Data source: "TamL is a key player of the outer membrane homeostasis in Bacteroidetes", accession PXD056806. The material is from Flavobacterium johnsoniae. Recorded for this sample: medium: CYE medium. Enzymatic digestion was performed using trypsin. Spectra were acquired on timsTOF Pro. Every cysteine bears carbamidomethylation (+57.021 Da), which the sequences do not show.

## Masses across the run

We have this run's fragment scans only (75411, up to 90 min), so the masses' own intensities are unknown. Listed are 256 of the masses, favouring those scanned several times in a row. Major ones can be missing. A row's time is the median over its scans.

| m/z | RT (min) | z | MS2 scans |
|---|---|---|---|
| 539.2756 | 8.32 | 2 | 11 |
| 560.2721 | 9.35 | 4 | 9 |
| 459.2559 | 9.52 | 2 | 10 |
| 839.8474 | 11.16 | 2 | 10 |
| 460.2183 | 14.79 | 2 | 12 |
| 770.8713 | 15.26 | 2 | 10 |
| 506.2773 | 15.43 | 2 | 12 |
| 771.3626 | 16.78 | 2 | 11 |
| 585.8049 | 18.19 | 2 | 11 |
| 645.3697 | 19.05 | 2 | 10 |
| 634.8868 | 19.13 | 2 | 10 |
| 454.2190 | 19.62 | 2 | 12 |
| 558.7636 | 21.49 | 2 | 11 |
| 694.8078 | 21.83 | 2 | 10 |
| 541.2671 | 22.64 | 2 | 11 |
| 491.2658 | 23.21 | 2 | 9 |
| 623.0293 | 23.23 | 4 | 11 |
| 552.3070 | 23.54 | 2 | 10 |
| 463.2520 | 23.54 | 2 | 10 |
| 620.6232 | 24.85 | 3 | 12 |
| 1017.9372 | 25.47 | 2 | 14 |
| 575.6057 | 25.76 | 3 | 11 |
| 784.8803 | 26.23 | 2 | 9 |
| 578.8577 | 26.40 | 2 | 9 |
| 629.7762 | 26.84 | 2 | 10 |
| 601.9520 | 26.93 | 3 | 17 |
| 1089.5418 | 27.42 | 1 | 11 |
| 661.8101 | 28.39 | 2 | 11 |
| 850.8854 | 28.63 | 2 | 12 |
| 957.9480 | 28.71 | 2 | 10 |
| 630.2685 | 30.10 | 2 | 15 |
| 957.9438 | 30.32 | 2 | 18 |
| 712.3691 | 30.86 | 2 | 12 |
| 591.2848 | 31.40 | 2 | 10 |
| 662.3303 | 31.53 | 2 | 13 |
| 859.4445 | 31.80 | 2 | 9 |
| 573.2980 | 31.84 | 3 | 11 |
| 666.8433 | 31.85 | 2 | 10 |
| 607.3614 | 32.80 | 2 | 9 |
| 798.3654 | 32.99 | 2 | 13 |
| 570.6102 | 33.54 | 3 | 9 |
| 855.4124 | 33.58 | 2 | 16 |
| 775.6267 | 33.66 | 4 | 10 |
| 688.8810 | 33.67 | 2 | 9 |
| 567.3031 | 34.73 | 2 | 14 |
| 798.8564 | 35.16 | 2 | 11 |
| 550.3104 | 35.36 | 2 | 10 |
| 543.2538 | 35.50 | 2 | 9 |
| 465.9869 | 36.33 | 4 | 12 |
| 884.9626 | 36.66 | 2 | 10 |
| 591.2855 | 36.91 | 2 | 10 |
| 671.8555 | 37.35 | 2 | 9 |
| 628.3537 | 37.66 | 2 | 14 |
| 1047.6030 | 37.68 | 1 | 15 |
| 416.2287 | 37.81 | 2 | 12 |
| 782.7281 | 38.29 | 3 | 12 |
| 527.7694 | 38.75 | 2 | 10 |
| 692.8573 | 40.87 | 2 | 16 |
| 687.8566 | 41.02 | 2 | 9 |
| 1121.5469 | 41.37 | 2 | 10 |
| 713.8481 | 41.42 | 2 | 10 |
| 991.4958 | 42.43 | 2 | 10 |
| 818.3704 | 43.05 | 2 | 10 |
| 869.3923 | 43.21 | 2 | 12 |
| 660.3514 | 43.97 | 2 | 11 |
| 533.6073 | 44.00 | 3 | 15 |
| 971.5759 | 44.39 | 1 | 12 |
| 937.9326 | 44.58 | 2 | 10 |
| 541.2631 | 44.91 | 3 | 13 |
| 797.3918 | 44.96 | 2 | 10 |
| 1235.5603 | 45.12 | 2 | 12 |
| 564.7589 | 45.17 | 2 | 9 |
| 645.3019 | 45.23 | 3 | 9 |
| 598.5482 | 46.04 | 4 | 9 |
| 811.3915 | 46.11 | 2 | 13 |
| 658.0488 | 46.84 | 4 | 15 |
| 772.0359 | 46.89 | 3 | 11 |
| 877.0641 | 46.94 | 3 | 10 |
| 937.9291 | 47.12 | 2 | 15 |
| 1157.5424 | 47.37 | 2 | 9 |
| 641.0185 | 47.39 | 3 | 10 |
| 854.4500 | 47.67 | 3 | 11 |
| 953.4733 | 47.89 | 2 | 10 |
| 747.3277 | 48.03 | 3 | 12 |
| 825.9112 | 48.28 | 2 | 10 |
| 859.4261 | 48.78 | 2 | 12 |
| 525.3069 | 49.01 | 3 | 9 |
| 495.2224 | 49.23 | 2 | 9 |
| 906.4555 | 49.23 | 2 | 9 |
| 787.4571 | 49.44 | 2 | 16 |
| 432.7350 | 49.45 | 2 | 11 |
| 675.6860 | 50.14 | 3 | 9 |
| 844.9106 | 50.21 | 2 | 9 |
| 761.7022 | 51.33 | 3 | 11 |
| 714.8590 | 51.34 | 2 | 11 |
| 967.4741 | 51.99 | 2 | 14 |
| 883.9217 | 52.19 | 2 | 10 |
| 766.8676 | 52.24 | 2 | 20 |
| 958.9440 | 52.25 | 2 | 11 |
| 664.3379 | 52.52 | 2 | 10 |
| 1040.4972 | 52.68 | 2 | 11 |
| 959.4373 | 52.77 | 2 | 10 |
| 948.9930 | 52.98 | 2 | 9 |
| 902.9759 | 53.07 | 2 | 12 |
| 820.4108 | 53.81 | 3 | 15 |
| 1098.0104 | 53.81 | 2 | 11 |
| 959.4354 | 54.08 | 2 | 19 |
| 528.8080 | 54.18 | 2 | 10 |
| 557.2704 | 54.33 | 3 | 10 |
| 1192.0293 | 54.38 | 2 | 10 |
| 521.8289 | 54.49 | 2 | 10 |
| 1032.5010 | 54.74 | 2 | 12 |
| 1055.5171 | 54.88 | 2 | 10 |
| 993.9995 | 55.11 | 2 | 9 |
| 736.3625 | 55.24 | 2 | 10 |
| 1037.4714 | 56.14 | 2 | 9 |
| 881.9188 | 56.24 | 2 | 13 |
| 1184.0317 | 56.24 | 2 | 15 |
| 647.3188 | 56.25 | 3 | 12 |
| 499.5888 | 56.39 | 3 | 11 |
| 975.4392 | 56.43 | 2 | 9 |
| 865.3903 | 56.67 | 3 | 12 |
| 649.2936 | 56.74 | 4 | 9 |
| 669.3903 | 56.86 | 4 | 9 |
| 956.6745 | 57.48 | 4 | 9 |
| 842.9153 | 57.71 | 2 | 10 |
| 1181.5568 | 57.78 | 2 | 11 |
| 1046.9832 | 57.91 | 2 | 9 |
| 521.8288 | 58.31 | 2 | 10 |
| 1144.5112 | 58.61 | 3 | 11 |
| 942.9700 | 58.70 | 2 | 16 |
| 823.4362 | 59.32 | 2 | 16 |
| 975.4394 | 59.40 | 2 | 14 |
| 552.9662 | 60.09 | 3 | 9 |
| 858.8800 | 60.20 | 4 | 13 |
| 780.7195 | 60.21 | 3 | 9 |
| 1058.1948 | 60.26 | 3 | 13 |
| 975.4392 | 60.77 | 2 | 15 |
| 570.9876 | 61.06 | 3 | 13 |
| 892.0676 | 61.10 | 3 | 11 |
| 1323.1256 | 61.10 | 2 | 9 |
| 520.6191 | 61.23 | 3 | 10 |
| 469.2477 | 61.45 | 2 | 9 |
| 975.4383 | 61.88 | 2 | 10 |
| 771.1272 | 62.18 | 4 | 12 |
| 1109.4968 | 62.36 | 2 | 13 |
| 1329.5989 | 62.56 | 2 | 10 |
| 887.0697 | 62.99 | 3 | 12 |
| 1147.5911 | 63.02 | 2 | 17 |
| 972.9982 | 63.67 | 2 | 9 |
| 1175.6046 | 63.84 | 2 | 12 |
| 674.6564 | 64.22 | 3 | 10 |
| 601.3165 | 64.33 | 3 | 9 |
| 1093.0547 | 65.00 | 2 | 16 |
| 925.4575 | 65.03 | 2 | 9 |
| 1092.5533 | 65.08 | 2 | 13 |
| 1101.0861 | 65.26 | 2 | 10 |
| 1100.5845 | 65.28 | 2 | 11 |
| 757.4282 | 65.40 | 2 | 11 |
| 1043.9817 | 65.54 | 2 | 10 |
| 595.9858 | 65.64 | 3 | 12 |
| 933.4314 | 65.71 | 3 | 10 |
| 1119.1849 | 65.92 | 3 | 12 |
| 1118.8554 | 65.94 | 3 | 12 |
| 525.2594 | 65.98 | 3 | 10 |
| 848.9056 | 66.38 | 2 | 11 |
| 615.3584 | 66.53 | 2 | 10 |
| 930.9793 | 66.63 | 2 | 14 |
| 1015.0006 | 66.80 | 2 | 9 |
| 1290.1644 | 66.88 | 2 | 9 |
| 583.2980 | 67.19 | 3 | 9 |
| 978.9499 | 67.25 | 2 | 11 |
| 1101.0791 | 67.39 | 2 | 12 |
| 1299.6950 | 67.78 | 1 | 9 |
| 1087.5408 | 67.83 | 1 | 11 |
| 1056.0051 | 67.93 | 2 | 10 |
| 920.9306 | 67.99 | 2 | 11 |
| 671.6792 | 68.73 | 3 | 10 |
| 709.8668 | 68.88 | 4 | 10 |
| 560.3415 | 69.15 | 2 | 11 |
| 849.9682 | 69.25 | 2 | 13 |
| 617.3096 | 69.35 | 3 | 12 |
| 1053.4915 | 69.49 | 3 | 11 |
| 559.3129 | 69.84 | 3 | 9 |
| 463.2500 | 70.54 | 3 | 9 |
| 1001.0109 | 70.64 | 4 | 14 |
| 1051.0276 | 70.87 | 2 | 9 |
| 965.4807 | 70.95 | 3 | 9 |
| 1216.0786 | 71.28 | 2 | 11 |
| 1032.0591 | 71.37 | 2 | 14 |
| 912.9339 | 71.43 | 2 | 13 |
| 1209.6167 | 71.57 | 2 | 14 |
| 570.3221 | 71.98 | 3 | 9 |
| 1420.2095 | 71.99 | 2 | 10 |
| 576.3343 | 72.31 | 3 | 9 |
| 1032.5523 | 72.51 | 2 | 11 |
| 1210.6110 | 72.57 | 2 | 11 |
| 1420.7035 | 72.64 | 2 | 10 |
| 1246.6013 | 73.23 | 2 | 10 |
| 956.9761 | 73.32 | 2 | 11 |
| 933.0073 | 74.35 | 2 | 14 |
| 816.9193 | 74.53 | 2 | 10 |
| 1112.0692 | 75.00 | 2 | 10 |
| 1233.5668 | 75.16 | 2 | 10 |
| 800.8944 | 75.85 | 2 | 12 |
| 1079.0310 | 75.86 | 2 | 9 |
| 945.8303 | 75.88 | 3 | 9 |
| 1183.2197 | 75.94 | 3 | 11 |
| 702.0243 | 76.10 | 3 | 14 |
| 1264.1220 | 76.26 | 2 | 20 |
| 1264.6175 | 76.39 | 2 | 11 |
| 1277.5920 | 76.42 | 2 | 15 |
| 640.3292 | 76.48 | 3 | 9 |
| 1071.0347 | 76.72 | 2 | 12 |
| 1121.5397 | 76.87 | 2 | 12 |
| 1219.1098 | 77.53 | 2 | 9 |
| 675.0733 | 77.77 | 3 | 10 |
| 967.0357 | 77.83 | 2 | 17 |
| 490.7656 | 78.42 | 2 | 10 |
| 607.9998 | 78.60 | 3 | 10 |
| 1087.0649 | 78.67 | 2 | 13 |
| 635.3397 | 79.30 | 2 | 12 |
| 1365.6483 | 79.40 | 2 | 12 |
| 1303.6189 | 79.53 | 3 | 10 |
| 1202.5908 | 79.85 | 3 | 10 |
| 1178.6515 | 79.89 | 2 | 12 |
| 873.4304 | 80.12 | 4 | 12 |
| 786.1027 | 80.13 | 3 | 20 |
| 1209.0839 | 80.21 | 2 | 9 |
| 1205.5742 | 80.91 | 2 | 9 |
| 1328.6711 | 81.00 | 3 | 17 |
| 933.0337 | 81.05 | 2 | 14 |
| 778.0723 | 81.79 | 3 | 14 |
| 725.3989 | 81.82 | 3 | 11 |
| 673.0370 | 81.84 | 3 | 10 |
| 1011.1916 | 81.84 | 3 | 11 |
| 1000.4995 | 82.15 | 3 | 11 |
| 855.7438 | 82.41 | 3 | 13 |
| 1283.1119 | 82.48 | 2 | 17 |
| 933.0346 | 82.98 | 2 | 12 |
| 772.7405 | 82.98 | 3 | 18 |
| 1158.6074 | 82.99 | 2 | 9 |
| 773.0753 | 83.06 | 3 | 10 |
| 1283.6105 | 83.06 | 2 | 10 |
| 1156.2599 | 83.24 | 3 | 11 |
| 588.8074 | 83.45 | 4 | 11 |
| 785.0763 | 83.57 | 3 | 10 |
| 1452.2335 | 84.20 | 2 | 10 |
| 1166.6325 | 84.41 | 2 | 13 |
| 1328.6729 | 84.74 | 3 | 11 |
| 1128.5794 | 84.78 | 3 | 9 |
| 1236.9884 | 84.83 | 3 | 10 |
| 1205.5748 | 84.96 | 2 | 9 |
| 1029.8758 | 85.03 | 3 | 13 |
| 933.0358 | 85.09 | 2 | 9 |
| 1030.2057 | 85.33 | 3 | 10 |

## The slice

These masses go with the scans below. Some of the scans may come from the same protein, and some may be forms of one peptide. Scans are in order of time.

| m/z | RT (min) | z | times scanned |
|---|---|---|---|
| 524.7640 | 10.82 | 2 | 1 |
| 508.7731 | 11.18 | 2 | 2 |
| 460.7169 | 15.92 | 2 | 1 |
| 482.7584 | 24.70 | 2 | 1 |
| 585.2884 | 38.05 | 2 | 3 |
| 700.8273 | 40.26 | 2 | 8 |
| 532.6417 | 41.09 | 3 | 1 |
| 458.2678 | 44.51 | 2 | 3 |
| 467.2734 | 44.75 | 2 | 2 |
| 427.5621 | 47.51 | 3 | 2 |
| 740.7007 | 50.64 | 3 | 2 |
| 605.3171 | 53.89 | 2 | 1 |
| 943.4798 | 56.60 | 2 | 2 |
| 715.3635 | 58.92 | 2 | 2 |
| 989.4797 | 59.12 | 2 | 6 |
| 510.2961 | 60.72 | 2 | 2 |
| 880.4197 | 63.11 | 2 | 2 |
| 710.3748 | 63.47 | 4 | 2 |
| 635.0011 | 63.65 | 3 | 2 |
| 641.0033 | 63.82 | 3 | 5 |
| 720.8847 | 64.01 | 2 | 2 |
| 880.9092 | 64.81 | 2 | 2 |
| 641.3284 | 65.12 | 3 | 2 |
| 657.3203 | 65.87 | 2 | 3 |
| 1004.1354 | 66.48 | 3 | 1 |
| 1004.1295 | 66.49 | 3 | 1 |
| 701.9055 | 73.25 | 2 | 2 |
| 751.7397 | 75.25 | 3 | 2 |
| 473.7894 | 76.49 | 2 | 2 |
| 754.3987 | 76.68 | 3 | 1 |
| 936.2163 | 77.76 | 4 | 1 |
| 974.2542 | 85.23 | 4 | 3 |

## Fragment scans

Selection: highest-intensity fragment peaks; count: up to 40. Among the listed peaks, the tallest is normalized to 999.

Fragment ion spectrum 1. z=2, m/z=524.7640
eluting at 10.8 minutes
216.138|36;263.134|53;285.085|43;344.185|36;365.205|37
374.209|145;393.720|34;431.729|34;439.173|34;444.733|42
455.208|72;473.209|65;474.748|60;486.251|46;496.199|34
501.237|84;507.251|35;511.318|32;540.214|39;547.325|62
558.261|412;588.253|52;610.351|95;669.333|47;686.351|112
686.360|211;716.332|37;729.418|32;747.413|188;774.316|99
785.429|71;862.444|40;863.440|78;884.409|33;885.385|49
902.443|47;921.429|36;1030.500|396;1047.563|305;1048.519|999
Assignment: WDHTFSKK - 99%
Protein: TonB-dependent receptor, plug (Fjoh_1438, A5FJZ8)
Peak annotations: 365.205 -> y6-H2O++ | 374.209 -> y6++ | 431.729 -> y7++ | 439.173 -> b3 | 540.214 -> b4 | 610.351 -> y5 | 729.418 -> y6-H2O | 747.413 -> y6 | 774.316 -> b6 | 862.444 -> y7 | 884.409 -> b7-H2O | 885.385 -> b7-NH3 | 1048.519 -> prec

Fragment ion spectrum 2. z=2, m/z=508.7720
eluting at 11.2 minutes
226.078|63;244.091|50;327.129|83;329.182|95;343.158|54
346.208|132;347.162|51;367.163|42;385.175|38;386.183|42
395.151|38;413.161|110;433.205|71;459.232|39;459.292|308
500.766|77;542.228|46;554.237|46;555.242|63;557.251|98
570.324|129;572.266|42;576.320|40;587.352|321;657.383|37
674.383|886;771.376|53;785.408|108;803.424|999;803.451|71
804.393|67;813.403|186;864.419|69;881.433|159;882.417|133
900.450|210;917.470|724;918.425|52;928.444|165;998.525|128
Assignment: VNESQLQAK - 99%
Protein: TonB-dependent receptor, plug (Fjoh_1438, A5FJZ8)
Peak annotations: 244.091 -> NE internal | 329.182 -> y3-NH3 | 343.158 -> b3 | 346.208 -> y3 | 413.161 -> b4-NH3 | 459.232 -> y8++ | 459.292 -> y4 | 570.324 -> y5-NH3 | 587.352 -> y5 | 674.383 -> y6 | 785.408 -> y7-H2O | 803.424 -> y7 | 900.450 -> y8-NH3 | 917.470 -> y8

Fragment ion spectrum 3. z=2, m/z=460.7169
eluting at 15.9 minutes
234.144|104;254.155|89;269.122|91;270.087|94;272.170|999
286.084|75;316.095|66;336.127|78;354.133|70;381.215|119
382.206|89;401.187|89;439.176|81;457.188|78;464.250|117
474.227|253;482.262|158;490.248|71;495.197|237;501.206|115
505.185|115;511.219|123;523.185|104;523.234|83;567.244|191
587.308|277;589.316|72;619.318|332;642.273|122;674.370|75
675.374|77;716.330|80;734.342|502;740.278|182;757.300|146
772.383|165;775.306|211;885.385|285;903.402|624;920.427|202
Relative to scan 1, this peptide measures about 128.09 Da lighter. Recurring here: that scan's b3. Shifted by that mass: that scan's y5 to 482.262 (y4 here), y6 to 619.318 (y5 here), y7 to 734.342 (y6 here).
Assignment: WDHTFSK - 99%
Protein: TonB-dependent receptor, plug (Fjoh_1438, A5FJZ8)
Peak annotations: 234.144 -> y2 | 381.215 -> y3 | 439.176 -> b3 | 464.250 -> y4-H2O | 482.262 -> y4 | 501.206 -> DHTF internal | 619.318 -> y5 | 716.330 -> y6-H2O | 734.342 -> y6 | 920.427 -> prec

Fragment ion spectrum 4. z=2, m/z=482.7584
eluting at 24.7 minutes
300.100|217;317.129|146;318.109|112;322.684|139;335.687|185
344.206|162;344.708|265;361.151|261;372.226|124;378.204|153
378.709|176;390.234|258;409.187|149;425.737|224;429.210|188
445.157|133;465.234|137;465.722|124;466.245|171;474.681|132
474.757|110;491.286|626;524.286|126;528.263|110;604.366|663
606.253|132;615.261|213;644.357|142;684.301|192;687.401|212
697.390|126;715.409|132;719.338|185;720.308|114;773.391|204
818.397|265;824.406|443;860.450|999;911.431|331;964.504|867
Assignment: NYT[Dehydrated]ITGSVK - 90%
Protein: TonB-dependent receptor, plug (Fjoh_1438, A5FJZ8)
Peak annotations: 344.206 -> y7++ | 361.151 -> b3 | 372.226 -> y4-H2O | 390.234 -> y4 | 425.737 -> y8++ | 491.286 -> y5 | 604.366 -> y6 | 687.401 -> y7 | 719.338 -> b7 | 818.397 -> b8 | 964.504 -> prec

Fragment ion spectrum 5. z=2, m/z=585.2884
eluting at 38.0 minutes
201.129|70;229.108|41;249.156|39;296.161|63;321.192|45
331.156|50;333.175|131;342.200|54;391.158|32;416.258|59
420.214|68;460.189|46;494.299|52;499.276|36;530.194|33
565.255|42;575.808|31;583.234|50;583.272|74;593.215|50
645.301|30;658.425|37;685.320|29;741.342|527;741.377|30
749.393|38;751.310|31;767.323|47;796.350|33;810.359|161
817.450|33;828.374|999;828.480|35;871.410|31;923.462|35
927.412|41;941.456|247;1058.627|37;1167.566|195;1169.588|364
Assignment: DLISGTYSDAK - 99%
Protein: TonB-dependent receptor, plug (Fjoh_1438, A5FJZ8)
Peak annotations: 333.175 -> y3 | 342.200 -> b3 | 565.255 -> y5-H2O | 583.272 -> y5 | 741.342 -> y7 | 810.359 -> y8-H2O | 828.374 -> y8 | 941.456 -> y9

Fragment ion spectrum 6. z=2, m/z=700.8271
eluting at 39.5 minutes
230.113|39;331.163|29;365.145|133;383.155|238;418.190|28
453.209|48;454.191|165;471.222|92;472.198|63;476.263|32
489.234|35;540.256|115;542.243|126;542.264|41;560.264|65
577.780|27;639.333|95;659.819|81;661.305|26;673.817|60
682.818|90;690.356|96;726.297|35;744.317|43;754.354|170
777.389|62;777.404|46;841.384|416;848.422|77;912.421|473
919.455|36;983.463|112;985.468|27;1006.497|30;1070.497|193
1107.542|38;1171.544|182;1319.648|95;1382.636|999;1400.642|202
Assignment: QTTSAASDVFM[Oxidation]AR - 99%
Protein: Outer membrane receptor proteins, mostly Fe transport (SAMN05444388_101690, A0A1M5H4G5)
Peak annotations: 230.113 -> b2 | 331.163 -> b3 | 418.190 -> b4 | 471.222 -> b5-H2O | 472.198 -> b5-NH3 | 476.263 -> y4-CH4SO | 489.234 -> b5 | 540.256 -> y4 | 542.264 -> b6-H2O | 560.264 -> b6 | 639.333 -> y5 | 690.356 -> y6-CH4SO | 744.317 -> b8-H2O | 754.354 -> y6 | 777.389 -> y7-CH4SO | 841.384 -> y7 | 848.422 -> y8-CH4SO | 912.421 -> y8 | 983.463 -> y9 | 1006.497 -> y10-CH4SO | 1070.497 -> y10 | 1107.542 -> y11-CH4SO | 1171.544 -> y11 | 1400.642 -> prec

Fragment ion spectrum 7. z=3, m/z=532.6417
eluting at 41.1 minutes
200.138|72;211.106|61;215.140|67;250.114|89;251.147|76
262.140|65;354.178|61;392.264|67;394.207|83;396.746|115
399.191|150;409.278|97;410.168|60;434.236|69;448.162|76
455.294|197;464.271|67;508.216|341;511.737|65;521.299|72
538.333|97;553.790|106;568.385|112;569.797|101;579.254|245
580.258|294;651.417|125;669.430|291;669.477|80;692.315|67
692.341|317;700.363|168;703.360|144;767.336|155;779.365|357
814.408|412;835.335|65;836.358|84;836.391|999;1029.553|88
Assignment: NKVILTLNSTIHDK - 99%
Protein: TonB-dependent receptor, plug (Fjoh_1438, A5FJZ8)
Peak annotations: 262.140 -> y2 | 455.294 -> b4 | 568.385 -> b5 | 651.417 -> b6-H2O | 669.430 -> b6 | 700.363 -> y6 | 814.408 -> y7
Looks chimeric with: NLGSIADMSR (2+, m/z 532.26): 508.216 -> y4 | 579.254 -> y5 | 692.341 -> y6 | 836.391 -> y8

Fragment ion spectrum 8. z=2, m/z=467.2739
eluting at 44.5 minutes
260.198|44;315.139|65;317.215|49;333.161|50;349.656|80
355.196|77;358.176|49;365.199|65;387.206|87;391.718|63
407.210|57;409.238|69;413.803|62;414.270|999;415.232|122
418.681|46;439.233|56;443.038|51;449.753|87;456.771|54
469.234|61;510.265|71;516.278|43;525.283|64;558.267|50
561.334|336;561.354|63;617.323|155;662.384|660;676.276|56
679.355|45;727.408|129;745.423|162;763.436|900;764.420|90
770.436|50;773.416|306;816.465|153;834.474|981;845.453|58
Assignment: VATTFPGIK - 99%
Protein: TonB-dependent receptor, plug (Fjoh_1438, A5FJZ8)
Peak annotations: 260.198 -> y2 | 317.215 -> y3 | 355.196 -> b4-H2O | 414.270 -> y4 | 415.232 -> FPGI internal | 561.334 -> y5 | 617.323 -> b6 | 662.384 -> y6 | 745.423 -> y7-H2O | 763.436 -> y7 | 816.465 -> y8-H2O | 834.474 -> y8

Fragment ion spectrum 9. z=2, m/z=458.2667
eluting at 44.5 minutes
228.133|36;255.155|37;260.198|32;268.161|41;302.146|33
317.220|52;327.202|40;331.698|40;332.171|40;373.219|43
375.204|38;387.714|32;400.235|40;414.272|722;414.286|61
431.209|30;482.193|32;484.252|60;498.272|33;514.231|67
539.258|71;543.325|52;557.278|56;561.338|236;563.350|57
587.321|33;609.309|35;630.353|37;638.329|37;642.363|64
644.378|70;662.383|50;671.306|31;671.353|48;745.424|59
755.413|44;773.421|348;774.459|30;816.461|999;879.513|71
Assignment: unidentified

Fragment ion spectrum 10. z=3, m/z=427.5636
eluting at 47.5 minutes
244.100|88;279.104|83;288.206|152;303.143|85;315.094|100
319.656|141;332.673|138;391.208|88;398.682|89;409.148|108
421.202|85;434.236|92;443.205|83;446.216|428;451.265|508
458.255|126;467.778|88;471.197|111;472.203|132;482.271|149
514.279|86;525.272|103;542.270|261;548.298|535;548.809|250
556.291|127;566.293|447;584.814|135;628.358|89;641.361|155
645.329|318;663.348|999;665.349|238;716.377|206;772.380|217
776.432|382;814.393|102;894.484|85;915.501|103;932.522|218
Assignment: NAYRIPDYIR - 99%
Protein: TonB-dependent receptor, plug (Fjoh_1438, A5FJZ8)
Peak annotations: 288.206 -> y2 | 391.208 -> AYR internal | 434.236 -> y3-NH3 | 451.265 -> y3 | 458.255 -> y7-NH3++ | 482.271 -> RIPD internal | 548.298 -> y8++ | 566.293 -> y4 | 645.329 -> y5-H2O | 663.348 -> y5 | 776.432 -> y6 | 915.501 -> y7-NH3 | 932.522 -> y7

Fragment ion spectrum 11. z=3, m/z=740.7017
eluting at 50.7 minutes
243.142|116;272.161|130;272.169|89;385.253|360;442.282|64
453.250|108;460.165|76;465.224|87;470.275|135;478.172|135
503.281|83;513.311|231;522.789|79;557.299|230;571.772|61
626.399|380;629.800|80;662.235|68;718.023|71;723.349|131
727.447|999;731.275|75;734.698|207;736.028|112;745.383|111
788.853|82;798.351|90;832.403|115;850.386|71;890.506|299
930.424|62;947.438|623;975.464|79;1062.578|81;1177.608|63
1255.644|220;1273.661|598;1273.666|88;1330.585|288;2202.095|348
Assignment: NKNISTSSDPDGNYTLQLPR - 99%
Protein: TonB-dependent receptor, plug (Fjoh_1438, A5FJZ8)
Peak annotations: 243.142 -> b2 | 272.169 -> y2 | 385.253 -> y3 | 453.250 -> b4-NH3 | 465.224 -> b9-H2O++ | 470.275 -> b4 | 513.311 -> y4 | 557.299 -> b5 | 626.399 -> y5 | 727.447 -> y6 | 734.698 -> prec-H2O+++ | 745.383 -> b7 | 788.853 -> b15-H2O++ | 832.403 -> b8 | 890.506 -> y7 | 930.424 -> b9-NH3 | 947.438 -> b9 | 1255.644 -> y11-H2O | 1273.661 -> y11 | 1330.585 -> b13

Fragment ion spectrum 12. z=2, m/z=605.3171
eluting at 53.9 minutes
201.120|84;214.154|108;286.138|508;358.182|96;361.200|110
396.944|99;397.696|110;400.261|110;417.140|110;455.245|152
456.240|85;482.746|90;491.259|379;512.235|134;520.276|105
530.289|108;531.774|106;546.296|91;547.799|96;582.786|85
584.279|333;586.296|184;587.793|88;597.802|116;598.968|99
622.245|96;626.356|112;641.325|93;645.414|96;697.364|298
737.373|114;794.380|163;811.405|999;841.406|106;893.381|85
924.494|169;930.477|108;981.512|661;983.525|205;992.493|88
Assignment: DIGINIEGNHK - 50%; alternatively DIGLNIEGNHK - 50%
The I/L forms fit the peaks equally well.
Protein: TonB-dependent receptor, plug (Fjoh_1438, A5FJZ8)
Peak annotations under the best match: 286.138 -> b3 | 397.696 -> y7-NH3++ | 482.746 -> y9-NH3++ | 491.259 -> y9++ | 547.799 -> y10++ | 584.279 -> y5 | 626.356 -> b6 | 697.364 -> y6 | 794.380 -> y7-NH3 | 811.405 -> y7 | 924.494 -> y8 | 981.512 -> y9

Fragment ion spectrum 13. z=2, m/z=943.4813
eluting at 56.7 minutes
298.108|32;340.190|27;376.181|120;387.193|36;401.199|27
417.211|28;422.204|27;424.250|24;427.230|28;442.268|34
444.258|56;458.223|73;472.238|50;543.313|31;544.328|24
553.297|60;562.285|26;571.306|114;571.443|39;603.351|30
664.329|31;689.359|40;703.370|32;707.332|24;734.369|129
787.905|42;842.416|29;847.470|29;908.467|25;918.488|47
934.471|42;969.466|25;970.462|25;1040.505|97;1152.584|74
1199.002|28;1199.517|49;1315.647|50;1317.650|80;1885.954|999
Assignment: ALESAVYLADSYKVNDK - 99%
Protein: TonB-dependent receptor, plug (Fjoh_1438, A5FJZ8)
Peak annotations: 376.181 -> y3 | 401.199 -> b4 | 458.223 -> y4-NH3 | 472.238 -> b5 | 543.313 -> a6 | 553.297 -> b6-H2O | 571.306 -> b6 | 734.369 -> b7 | 842.416 -> y15-H2O++ | 918.488 -> b9 | 934.471 -> prec-H2O++ | 1152.584 -> y10 | 1315.647 -> y11 | 1885.954 -> prec

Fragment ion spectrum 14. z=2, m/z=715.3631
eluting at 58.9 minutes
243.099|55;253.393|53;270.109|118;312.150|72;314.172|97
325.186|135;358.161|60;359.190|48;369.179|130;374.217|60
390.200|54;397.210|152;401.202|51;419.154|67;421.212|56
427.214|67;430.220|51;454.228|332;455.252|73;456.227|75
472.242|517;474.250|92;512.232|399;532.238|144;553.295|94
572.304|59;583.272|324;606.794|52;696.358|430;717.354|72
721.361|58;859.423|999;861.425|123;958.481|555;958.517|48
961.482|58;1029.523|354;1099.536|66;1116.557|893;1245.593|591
Against scan 13, the neutral mass is about 456.24 Da lighter. Recurring here: that scan's b4 and b5. Shifted by that mass: that scan's y10 to 696.358 (y6 here), y11 to 859.423 (y7 here).
Assignment: ALESAVYLADSYK - 99%
Protein: TonB-dependent receptor, plug (Fjoh_1438, A5FJZ8)
Peak annotations: 314.172 -> b3 | 397.210 -> y3 | 401.202 -> b4 | 421.212 -> y7-H2O++ | 430.220 -> y7++ | 454.228 -> b5-H2O | 472.242 -> b5 | 512.232 -> y4 | 553.295 -> b6-H2O | 583.272 -> y5 | 696.358 -> y6 | 859.423 -> y7 | 958.481 -> y8 | 1029.523 -> y9 | 1099.536 -> y10-NH3 | 1116.557 -> y10 | 1245.593 -> y11

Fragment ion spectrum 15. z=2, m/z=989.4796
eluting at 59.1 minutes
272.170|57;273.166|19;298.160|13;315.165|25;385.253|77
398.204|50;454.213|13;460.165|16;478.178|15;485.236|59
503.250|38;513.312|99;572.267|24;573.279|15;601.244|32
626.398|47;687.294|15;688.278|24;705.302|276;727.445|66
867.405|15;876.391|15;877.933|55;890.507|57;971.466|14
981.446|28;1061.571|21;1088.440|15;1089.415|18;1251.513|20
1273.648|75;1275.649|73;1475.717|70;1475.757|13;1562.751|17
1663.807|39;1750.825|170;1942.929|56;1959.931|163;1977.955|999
Against scan 11, this peptide measures about 242.14 Da lighter. Recurring here: scan 11's y2, y3, y4, y5, y6, y7 and y11. Moved by the same mass: scan 11's b5 to 315.165 (b3 here), b7 to 503.250 (b5 here), b9 to 705.302 (b7 here), b13 to 1088.440 (b11 here).
Assignment: NISTSSDPDGNYTLQLPR - 99%
Protein: TonB-dependent receptor, plug (Fjoh_1438, A5FJZ8)
Peak annotations: 272.170 -> y2 | 315.165 -> b3 | 385.253 -> y3 | 398.204 -> b4-H2O | 485.236 -> b5-H2O | 503.250 -> b5 | 513.312 -> y4 | 572.267 -> b6-H2O | 626.398 -> y5 | 687.294 -> b7-H2O | 688.278 -> b7-NH3 | 705.302 -> b7 | 727.445 -> y6 | 867.405 -> y16-NH3++ | 890.507 -> y7 | 1061.571 -> y9 | 1088.440 -> b11 | 1251.513 -> b12 | 1273.648 -> y11 | 1475.717 -> y13 | 1562.751 -> y14 | 1663.807 -> y15 | 1750.825 -> y16 | 1977.955 -> prec

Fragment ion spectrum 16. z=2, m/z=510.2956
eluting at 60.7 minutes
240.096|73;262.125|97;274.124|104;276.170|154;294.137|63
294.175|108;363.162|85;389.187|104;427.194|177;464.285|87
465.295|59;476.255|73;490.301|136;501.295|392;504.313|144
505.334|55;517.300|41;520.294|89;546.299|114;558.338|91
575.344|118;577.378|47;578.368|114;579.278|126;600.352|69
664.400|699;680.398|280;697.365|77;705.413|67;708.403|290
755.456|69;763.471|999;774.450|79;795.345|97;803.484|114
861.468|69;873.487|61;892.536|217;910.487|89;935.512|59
Assignment: QQVSLGLFK - 99%
Protein: TonB-dependent receptor, plug (Fjoh_1438, A5FJZ8)
Peak annotations: 240.096 -> b2-NH3 | 276.170 -> y2-H2O | 294.175 -> y2 | 464.285 -> y4 | 501.295 -> prec-H2O++ | 577.378 -> y5 | 664.400 -> y6 | 708.403 -> b7-H2O | 763.471 -> y7 | 873.487 -> b8

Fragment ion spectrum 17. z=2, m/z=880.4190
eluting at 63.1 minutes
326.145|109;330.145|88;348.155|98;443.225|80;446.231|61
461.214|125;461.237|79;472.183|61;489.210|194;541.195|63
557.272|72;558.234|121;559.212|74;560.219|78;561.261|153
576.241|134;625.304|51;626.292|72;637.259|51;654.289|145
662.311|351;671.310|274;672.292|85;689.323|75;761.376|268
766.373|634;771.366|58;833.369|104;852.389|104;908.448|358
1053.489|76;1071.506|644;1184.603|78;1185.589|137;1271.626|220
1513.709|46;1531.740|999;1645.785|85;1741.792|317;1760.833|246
Assignment: NNPYSIYFVTDQNGK - 99%
Protein: TonB-dependent receptor, plug (Fjoh_1438, A5FJZ8)
Peak annotations: 326.145 -> b3 | 330.145 -> PYS-H2O internal | 348.155 -> PYS internal | 446.231 -> y4 | 461.214 -> a4 | 461.237 -> PYSI internal | 472.183 -> b4-NH3 | 489.210 -> b4 | 558.234 -> b5-H2O | 559.212 -> b5-NH3 | 561.261 -> y5 | 576.241 -> b5 | 662.311 -> y6 | 671.310 -> b6-H2O | 672.292 -> b6-NH3 | 689.323 -> b6 | 761.376 -> y7 | 766.373 -> y13++ | 771.366 -> PYSIYF internal | 852.389 -> b7 | 908.448 -> y8 | 1053.489 -> y9-H2O | 1071.506 -> y9 | 1184.603 -> y10 | 1271.626 -> y11 | 1531.740 -> y13 | 1645.785 -> y14

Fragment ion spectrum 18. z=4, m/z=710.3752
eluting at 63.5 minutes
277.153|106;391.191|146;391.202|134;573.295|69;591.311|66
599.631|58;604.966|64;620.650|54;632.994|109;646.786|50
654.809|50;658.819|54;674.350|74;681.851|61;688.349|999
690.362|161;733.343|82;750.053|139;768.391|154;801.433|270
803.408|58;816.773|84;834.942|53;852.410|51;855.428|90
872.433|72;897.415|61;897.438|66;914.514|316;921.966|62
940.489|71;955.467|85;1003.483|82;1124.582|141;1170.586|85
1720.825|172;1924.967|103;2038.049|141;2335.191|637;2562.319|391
Assignment: LYNISPGYQHPKDPNSLLIPTDVEK - 90%
Protein: TonB-dependent receptor, plug (Fjoh_1438, A5FJZ8)
Peak annotations: 277.153 -> b2 | 391.202 -> b3 | 573.295 -> b5-H2O | 591.311 -> b5 | 688.349 -> y6 | 750.053 -> b20+++ | 801.433 -> y7 | 816.773 -> y22+++ | 897.438 -> b16-H2O++ | 914.514 -> y8 | 1124.582 -> b20++ | 1924.967 -> b17 | 2038.049 -> b18 | 2335.191 -> y21 | 2562.319 -> y23

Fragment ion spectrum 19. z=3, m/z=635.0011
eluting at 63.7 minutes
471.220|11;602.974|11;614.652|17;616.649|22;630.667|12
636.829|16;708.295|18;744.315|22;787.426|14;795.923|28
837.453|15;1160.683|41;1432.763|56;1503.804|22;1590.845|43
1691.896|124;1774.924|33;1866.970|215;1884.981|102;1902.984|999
Assignment: QTT[Dehydrated]SAASDVFMARPILGR - 30%; alternatively QT[Dehydrated]TSAASDVFMARPILGR - 10%
Too few site-determining ions to place the modification firmly.
Protein: Outer membrane receptor proteins, mostly Fe transport (SAMN05444388_101690, A0A1M5H4G5), if the peptide is right
Peak annotations under the best match: 471.220 -> b5 | 744.315 -> b8 | 795.923 -> y15++ | 837.453 -> y16++ | 1432.763 -> y13 | 1503.804 -> y14 | 1590.845 -> y15 | 1774.924 -> y17 | 1902.984 -> prec

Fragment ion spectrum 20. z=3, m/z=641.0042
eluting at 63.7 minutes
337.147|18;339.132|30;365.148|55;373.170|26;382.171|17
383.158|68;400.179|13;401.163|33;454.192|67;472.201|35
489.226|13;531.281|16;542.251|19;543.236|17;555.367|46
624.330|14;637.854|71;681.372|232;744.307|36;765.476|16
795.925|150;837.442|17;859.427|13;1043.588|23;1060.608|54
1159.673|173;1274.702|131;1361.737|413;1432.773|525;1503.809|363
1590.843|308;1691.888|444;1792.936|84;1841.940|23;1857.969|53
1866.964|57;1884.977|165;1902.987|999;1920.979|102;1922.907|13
Relative to scan 6, the neutral mass is about 520.35 Da heavier. Recurring here: that scan's b5. Moved by the same mass: that scan's y4 to 1060.608 (y9 here), y5 to 1159.673 (y10 here), y6 to 1274.702 (y11 here), y7 to 1361.737 (y12 here), y8 to 1432.773 (y13 here).
Assignment: QTTSAASDVFMARPILGR - 99%
Protein: Outer membrane receptor proteins, mostly Fe transport (SAMN05444388_101690, A0A1M5H4G5)
Peak annotations: 373.170 -> ASDV internal | 400.179 -> b4-H2O | 401.163 -> b4-NH3 | 472.201 -> b5-NH3 | 489.226 -> b5 | 542.251 -> b6-H2O | 543.236 -> b6-NH3 | 555.367 -> y5 | 637.854 -> y11++ | 681.372 -> y12++ | 765.476 -> y7-NH3 | 795.925 -> y15++ | 837.442 -> y16-H2O++ | 1043.588 -> y9-NH3 | 1060.608 -> y9 | 1159.673 -> y10 | 1274.702 -> y11 | 1361.737 -> y12 | 1432.773 -> y13 | 1503.809 -> y14 | 1590.843 -> y15 | 1691.888 -> y16 | 1792.936 -> y17

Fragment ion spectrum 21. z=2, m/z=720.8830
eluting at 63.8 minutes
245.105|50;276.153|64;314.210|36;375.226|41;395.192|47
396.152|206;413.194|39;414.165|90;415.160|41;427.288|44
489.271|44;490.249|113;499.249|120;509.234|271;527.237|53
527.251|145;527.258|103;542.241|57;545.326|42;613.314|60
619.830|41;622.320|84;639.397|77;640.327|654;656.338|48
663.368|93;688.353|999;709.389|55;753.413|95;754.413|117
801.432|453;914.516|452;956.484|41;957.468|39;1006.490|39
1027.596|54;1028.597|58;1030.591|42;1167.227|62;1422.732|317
Against scan 18, this peptide measures about 1397.72 Da lighter. The peaks in common include that scan's y6, y7 and y8. Shifted by that mass: scan 18's b17 to 527.251 (b5 here), b18 to 640.327 (b6 here).
Assignment: DPNSLLIPTDVEK - 99%
Protein: TonB-dependent receptor, plug (Fjoh_1438, A5FJZ8)
Peak annotations: 276.153 -> y2 | 375.226 -> y3 | 396.152 -> b4-H2O | 414.165 -> b4 | 427.288 -> SLLI internal | 490.249 -> y4 | 499.249 -> a5 | 509.234 -> b5-H2O | 527.251 -> b5 | 542.241 -> PTDVE internal | 622.320 -> b6-H2O | 640.327 -> b6 | 663.368 -> y12++ | 688.353 -> y6 | 753.413 -> b7 | 801.432 -> y7 | 914.516 -> y8 | 1027.596 -> y9 | 1028.597 -> y9 isotope

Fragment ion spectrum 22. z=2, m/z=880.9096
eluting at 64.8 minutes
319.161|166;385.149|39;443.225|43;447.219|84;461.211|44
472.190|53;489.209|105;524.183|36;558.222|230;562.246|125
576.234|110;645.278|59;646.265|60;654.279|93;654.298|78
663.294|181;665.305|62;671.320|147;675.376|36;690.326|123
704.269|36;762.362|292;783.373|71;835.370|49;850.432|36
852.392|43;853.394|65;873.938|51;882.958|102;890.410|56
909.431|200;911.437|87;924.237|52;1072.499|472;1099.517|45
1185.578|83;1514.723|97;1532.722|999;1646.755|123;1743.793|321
Compared with scan 17, this peptide measures about 0.98 Da heavier. Recurring here: scan 17's b4 and b7. Moved by the same mass: that scan's y4 to 447.219, y5 to 562.246, y6 to 663.294, y7 to 762.362, y8 to 909.431.
Assignment: NNPYSIYFVTDQN[Deamidated]GK - 95%
Protein: TonB-dependent receptor, plug (Fjoh_1438, A5FJZ8)
Peak annotations: 319.161 -> y3 | 447.219 -> y4 | 461.211 -> a4 | 489.209 -> b4 | 562.246 -> y5 | 645.278 -> y6-H2O | 646.265 -> y6-NH3 | 663.294 -> y6 | 671.320 -> b6-H2O | 762.362 -> y7 | 852.392 -> b7 | 909.431 -> y8 | 1072.499 -> y9 | 1185.578 -> y10 | 1514.723 -> y13-H2O | 1532.722 -> y13 | 1646.755 -> y14

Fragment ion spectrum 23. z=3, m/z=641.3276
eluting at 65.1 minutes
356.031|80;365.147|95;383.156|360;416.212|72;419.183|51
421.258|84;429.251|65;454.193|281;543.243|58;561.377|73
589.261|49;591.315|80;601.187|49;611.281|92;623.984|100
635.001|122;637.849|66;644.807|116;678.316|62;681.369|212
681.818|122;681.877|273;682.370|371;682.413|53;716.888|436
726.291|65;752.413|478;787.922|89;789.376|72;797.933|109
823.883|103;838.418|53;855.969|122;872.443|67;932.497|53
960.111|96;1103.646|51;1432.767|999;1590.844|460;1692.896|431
Against scan 20, the neutral mass is about 0.97 Da heavier. Shared peaks include that scan's y11++, y12++, y13 and y15.
Assignment: Q[Deamidated]TTSAASDVFMARPILGR - 65%; alternatively QTTSAASDVFMARPILGR with an M+1 precursor - 15%
The extra dalton could be deamidation or an isotope peak.
Protein: Outer membrane receptor proteins, mostly Fe transport (SAMN05444388_101690, A0A1M5H4G5), if the peptide is right
Peak annotations under the best match: 419.183 -> b4 | 543.243 -> b6-H2O | 637.849 -> y11++ | 681.369 -> y12++ | 716.888 -> y13++ | 752.413 -> y14++ | 789.376 -> b15++ | 1432.767 -> y13 | 1590.844 -> y15

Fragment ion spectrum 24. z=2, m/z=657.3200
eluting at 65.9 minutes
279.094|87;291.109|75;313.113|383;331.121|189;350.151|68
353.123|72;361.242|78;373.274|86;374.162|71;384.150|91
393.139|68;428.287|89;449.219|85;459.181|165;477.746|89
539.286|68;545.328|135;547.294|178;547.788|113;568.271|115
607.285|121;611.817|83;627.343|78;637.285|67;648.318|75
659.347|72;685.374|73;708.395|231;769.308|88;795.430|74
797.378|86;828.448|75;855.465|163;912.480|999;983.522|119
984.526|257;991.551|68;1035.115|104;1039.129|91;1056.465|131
Assignment: N[Deamidated]SQAGFYDGIIK - 45%; alternatively N[Deamidated]SQAGFYDGILK - 45%
The I/L forms fit the peaks equally well.
Protein: TonB-dependent receptor, plug (Fjoh_1438, A5FJZ8)
Peak annotations under the best match: 313.113 -> b3-H2O | 331.121 -> b3 | 373.274 -> y3 | 384.150 -> b4-H2O | 459.181 -> b5 | 545.328 -> y5 | 547.294 -> y10-H2O++ | 547.788 -> y10-NH3++ | 648.318 -> prec-H2O++ | 708.395 -> y6 | 769.308 -> b7 | 855.465 -> y7 | 912.480 -> y8 | 983.522 -> y9

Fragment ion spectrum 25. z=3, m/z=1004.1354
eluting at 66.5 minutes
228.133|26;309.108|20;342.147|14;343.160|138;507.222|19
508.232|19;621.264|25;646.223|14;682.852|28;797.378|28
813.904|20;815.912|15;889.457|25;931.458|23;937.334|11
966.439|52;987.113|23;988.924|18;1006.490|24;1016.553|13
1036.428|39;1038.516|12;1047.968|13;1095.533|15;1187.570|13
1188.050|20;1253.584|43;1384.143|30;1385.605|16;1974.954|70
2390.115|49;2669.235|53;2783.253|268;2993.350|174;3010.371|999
Assignment: NIDYDSNDVNSFDFGYKVNESQLQAK - 75%
Protein: TonB-dependent receptor, plug (Fjoh_1438, A5FJZ8), if the peptide is right
Peak annotations: 228.133 -> b2 | 343.160 -> b3 | 621.264 -> b5 | 682.852 -> y12++ | 813.904 -> y14++ | 988.924 -> b17-H2O++ | 1016.553 -> y9 | 1036.428 -> b9 | 1974.954 -> y17 | 2390.115 -> y21 | 2783.253 -> y24 | 3010.371 -> prec

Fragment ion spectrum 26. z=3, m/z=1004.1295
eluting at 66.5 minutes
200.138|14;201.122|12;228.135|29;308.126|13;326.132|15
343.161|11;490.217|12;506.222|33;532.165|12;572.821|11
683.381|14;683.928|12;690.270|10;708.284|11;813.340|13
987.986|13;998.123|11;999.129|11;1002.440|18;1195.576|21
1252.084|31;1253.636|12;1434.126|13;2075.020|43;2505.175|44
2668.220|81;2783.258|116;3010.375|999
Assignment: NIDYDSNDVNSFDFGYKVNESQLQAK - 90%
Protein: TonB-dependent receptor, plug (Fjoh_1438, A5FJZ8)
Peak annotations: 200.138 -> a2 | 201.122 -> y2-NH3 | 228.135 -> b2 | 326.132 -> b3-NH3 | 343.161 -> b3 | 506.222 -> b4 | 572.821 -> y10++ | 690.270 -> b6-H2O | 708.284 -> b6 | 987.986 -> y17++ | 998.123 -> prec-H2O+++ | 1195.576 -> y21++ | 2505.175 -> y22 | 2668.220 -> y23 | 2783.258 -> y24 | 3010.375 -> prec

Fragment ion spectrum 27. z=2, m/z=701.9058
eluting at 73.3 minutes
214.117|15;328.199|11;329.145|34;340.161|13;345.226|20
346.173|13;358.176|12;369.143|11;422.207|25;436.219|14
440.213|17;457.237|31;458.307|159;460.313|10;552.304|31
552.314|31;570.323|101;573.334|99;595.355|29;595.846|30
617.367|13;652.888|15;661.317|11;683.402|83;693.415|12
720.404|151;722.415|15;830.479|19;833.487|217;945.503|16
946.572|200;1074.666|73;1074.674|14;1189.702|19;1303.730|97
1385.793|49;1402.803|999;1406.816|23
Assignment: VNDKLLFDLGLR - 99%
Protein: TonB-dependent receptor, plug (Fjoh_1438, A5FJZ8)
Peak annotations: 214.117 -> b2 | 328.199 -> y3-NH3 | 329.145 -> b3 | 345.226 -> y3 | 440.213 -> b4-NH3 | 457.237 -> b4 | 458.307 -> y4 | 552.314 -> b5-H2O | 570.323 -> b5 | 573.334 -> y5 | 595.355 -> y10++ | 683.402 -> b6 | 720.404 -> y6 | 830.479 -> b7 | 833.487 -> y7 | 945.503 -> b8 | 946.572 -> y8 | 1074.666 -> y9 | 1189.702 -> y10 | 1303.730 -> y11 | 1402.803 -> prec

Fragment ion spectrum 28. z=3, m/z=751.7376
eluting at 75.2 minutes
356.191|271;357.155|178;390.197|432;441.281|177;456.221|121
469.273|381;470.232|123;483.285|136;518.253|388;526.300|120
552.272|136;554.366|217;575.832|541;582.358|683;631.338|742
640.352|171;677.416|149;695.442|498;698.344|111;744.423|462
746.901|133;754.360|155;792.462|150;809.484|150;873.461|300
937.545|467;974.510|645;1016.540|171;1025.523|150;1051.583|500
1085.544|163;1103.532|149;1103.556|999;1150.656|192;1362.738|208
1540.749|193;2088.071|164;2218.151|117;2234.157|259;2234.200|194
Assignment: VGAQLLLNQNVETELLQGEGK - 99%
Protein: TonB-dependent receptor, plug (Fjoh_1438, A5FJZ8)
Peak annotations: 356.191 -> b4 | 390.197 -> y4 | 441.281 -> a5 | 456.221 -> NQNV internal | 469.273 -> b5 | 470.232 -> LNQN internal | 518.253 -> y5 | 554.366 -> a6 | 582.358 -> b6 | 631.338 -> y6 | 695.442 -> b7 | 744.423 -> y7 | 792.462 -> b8-NH3 | 809.484 -> b8 | 873.461 -> y8 | 937.545 -> b9 | 974.510 -> y9 | 1051.583 -> b10 | 1085.544 -> y10-H2O | 1103.556 -> y10 | 1150.656 -> b11 | 1362.738 -> b13-H2O | 1540.749 -> y14-H2O

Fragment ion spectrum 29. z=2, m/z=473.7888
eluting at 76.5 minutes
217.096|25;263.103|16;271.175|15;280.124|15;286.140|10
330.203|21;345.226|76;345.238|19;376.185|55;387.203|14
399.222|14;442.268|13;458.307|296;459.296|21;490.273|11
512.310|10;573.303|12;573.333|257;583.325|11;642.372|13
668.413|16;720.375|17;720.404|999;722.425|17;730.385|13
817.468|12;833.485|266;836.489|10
Relative to scan 27, the neutral mass is about 456.23 Da lighter. Recurring here: that scan's y3, y4, y5, y6 and y7.
Assignment: LLFDLGLR - 99%
Protein: TonB-dependent receptor, plug (Fjoh_1438, A5FJZ8)
Peak annotations: 263.103 -> FD internal | 271.175 -> y2-NH3 | 286.140 -> DLG internal | 345.226 -> y3 | 376.185 -> LFD internal | 399.222 -> DLGL internal | 458.307 -> y4 | 573.333 -> y5 | 720.404 -> y6 | 833.485 -> y7

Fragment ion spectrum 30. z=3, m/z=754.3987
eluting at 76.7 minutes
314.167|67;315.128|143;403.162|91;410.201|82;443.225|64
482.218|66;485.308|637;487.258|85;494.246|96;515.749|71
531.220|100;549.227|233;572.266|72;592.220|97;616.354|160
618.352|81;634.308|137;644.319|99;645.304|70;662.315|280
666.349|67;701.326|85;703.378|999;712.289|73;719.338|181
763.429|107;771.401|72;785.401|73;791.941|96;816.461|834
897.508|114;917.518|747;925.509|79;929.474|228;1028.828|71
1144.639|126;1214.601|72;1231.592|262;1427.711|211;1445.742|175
Assignment: FSGEGAIGPITSNLTLSMPIQK - 99%
Protein: TonB-dependent receptor, plug (Fjoh_1438, A5FJZ8)
Peak annotations: 315.128 -> GEGA internal | 403.162 -> b4-H2O | 485.308 -> y4 | 531.220 -> b6-H2O | 549.227 -> b6 | 616.354 -> y5 | 662.315 -> b7 | 701.326 -> b8-H2O | 703.378 -> y6 | 719.338 -> b8 | 763.429 -> y14-NH3++ | 791.941 -> y15-NH3++ | 816.461 -> y7 | 917.518 -> y8 | 929.474 -> b10 | 1144.639 -> y10 | 1231.592 -> b13 | 1427.711 -> b15-H2O | 1445.742 -> b15

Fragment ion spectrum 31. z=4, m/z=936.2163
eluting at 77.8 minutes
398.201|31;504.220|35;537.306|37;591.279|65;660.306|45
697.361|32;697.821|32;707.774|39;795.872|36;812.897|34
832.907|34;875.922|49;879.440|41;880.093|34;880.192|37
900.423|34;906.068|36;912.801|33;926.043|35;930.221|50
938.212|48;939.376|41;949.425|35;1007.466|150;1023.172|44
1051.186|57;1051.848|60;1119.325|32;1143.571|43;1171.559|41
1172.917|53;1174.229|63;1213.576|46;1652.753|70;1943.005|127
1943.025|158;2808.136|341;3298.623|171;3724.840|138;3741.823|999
Assignment: LDSQFSSEIVNNGNFFPANFDKPHDLSAILNYK - 60%
Protein: TonB-dependent receptor, plug (Fjoh_1438, A5FJZ8), if the peptide is right
Peak annotations: 537.306 -> y4 | 591.279 -> b5 | 660.306 -> b6-H2O | 697.361 -> y18+++ | 879.440 -> y23+++ | 1007.466 -> b9 | 1051.186 -> y28+++ | 1652.753 -> b15 | 1943.005 -> y17 | 3298.623 -> y29 | 3741.823 -> prec

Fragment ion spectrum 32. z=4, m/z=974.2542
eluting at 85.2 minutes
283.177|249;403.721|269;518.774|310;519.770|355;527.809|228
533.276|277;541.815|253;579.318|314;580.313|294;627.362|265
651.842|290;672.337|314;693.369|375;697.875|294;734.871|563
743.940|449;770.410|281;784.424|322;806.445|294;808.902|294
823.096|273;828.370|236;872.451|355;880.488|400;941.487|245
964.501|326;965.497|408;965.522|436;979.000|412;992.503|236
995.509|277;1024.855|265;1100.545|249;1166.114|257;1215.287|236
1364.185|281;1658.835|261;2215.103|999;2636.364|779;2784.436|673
Assignment: GGKDDQNLILLDNAVLYNPQHFLGFFSAINPYTAK - 90%
Protein: TonB-dependent receptor, plug (Fjoh_1438, A5FJZ8)
Peak annotations: 403.721 -> y7++ | 518.774 -> b10-H2O++ | 579.318 -> y5 | 693.369 -> y6 | 806.445 -> y7 | 828.370 -> b8 | 941.487 -> b9 | 964.501 -> y9 | 979.000 -> b18++ | 1364.185 -> y24++ | 2215.103 -> y19 | 2636.364 -> b24

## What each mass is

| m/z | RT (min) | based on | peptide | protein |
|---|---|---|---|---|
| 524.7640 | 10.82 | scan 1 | WDHTFSKK | TonB-dependent receptor, plug (A5FJZ8) |
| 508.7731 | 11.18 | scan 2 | VNESQLQAK | TonB-dependent receptor, plug (A5FJZ8) |
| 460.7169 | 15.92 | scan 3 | WDHTFSK | TonB-dependent receptor, plug (A5FJZ8) |
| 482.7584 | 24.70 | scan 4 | NYT[Dehydrated]ITGSVK | TonB-dependent receptor, plug (A5FJZ8) |
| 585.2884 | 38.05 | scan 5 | DLISGTYSDAK | TonB-dependent receptor, plug (A5FJZ8) |
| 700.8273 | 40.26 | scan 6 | QTTSAASDVFM[Oxidation]AR | Outer membrane receptor proteins, mostly Fe transport (A0A1M5H4G5) |
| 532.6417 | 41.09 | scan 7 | NKVILTLNSTIHDK | TonB-dependent receptor, plug (A5FJZ8) |
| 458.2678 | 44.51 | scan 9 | unassigned | - |
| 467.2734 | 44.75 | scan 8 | VATTFPGIK | TonB-dependent receptor, plug (A5FJZ8) |
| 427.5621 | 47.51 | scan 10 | NAYRIPDYIR | TonB-dependent receptor, plug (A5FJZ8) |
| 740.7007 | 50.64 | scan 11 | NKNISTSSDPDGNYTLQLPR | TonB-dependent receptor, plug (A5FJZ8) |
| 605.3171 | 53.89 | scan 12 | DIGINIEGNHK (I or L uncertain) | TonB-dependent receptor, plug (A5FJZ8) |
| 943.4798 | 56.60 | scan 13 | ALESAVYLADSYKVNDK | TonB-dependent receptor, plug (A5FJZ8) |
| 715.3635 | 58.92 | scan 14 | ALESAVYLADSYK | TonB-dependent receptor, plug (A5FJZ8) |
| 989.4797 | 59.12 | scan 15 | NISTSSDPDGNYTLQLPR | TonB-dependent receptor, plug (A5FJZ8) |
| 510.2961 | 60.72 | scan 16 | QQVSLGLFK | TonB-dependent receptor, plug (A5FJZ8) |
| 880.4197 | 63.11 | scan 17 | NNPYSIYFVTDQNGK | TonB-dependent receptor, plug (A5FJZ8) |
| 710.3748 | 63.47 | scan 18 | LYNISPGYQHPKDPNSLLIPTDVEK | TonB-dependent receptor, plug (A5FJZ8) |
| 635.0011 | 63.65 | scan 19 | QTT[Dehydrated]SAASDVFMARPILGR (only a guess) | Outer membrane receptor proteins, mostly Fe transport (A0A1M5H4G5), if the peptide is right |
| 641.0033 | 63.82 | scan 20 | QTTSAASDVFMARPILGR | Outer membrane receptor proteins, mostly Fe transport (A0A1M5H4G5) |
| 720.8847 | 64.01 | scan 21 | DPNSLLIPTDVEK | TonB-dependent receptor, plug (A5FJZ8) |
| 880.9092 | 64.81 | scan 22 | NNPYSIYFVTDQN[Deamidated]GK | TonB-dependent receptor, plug (A5FJZ8) |
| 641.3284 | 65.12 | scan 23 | Q[Deamidated]TTSAASDVFMARPILGR (uncertain) | Outer membrane receptor proteins, mostly Fe transport (A0A1M5H4G5), if the peptide is right |
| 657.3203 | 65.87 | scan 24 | N[Deamidated]SQAGFYDGIIK (I or L uncertain) | TonB-dependent receptor, plug (A5FJZ8) |
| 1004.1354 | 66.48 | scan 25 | NIDYDSNDVNSFDFGYKVNESQLQAK (uncertain) | TonB-dependent receptor, plug (A5FJZ8), if the peptide is right |
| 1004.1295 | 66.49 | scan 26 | NIDYDSNDVNSFDFGYKVNESQLQAK | TonB-dependent receptor, plug (A5FJZ8) |
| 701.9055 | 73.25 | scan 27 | VNDKLLFDLGLR | TonB-dependent receptor, plug (A5FJZ8) |
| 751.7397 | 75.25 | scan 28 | VGAQLLLNQNVETELLQGEGK | TonB-dependent receptor, plug (A5FJZ8) |
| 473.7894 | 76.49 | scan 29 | LLFDLGLR | TonB-dependent receptor, plug (A5FJZ8) |
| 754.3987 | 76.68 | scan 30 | FSGEGAIGPITSNLTLSMPIQK | TonB-dependent receptor, plug (A5FJZ8) |
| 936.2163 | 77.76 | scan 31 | LDSQFSSEIVNNGNFFPANFDKPHDLSAILNYK (uncertain) | TonB-dependent receptor, plug (A5FJZ8), if the peptide is right |
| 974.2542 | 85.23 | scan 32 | GGKDDQNLILLDNAVLYNPQHFLGFFSAINPYTAK | TonB-dependent receptor, plug (A5FJZ8) |

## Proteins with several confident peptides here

- Scans 1, 2, 3, 4, 5, 7, 8, 10, 11, 12, 13, 14, 15, 16, 17, 18, 21, 22, 24, 26, 27, 28, 29, 30 and 32: 24 peptides of TonB-dependent receptor, plug (Fjoh_1438, A5FJZ8). These scans cover residues 62-72, 93-106, 165-173, 190-209, 290-298, 311-345, 378-399, 427-438, 479-486, 501-526, 545-569, 572-596, 695-703, 729-749, 851-860, 862-872 and 892-906 of its 928 residues. Scans 25 and 31 may belong here too.
- Scans 6 and 20: 2 peptides of Outer membrane receptor proteins, mostly Fe transport (SAMN05444388_101690, A0A1M5H4G5). These scans cover residues 852-869 of its 879 residues. Scans 19 and 23 may belong here too.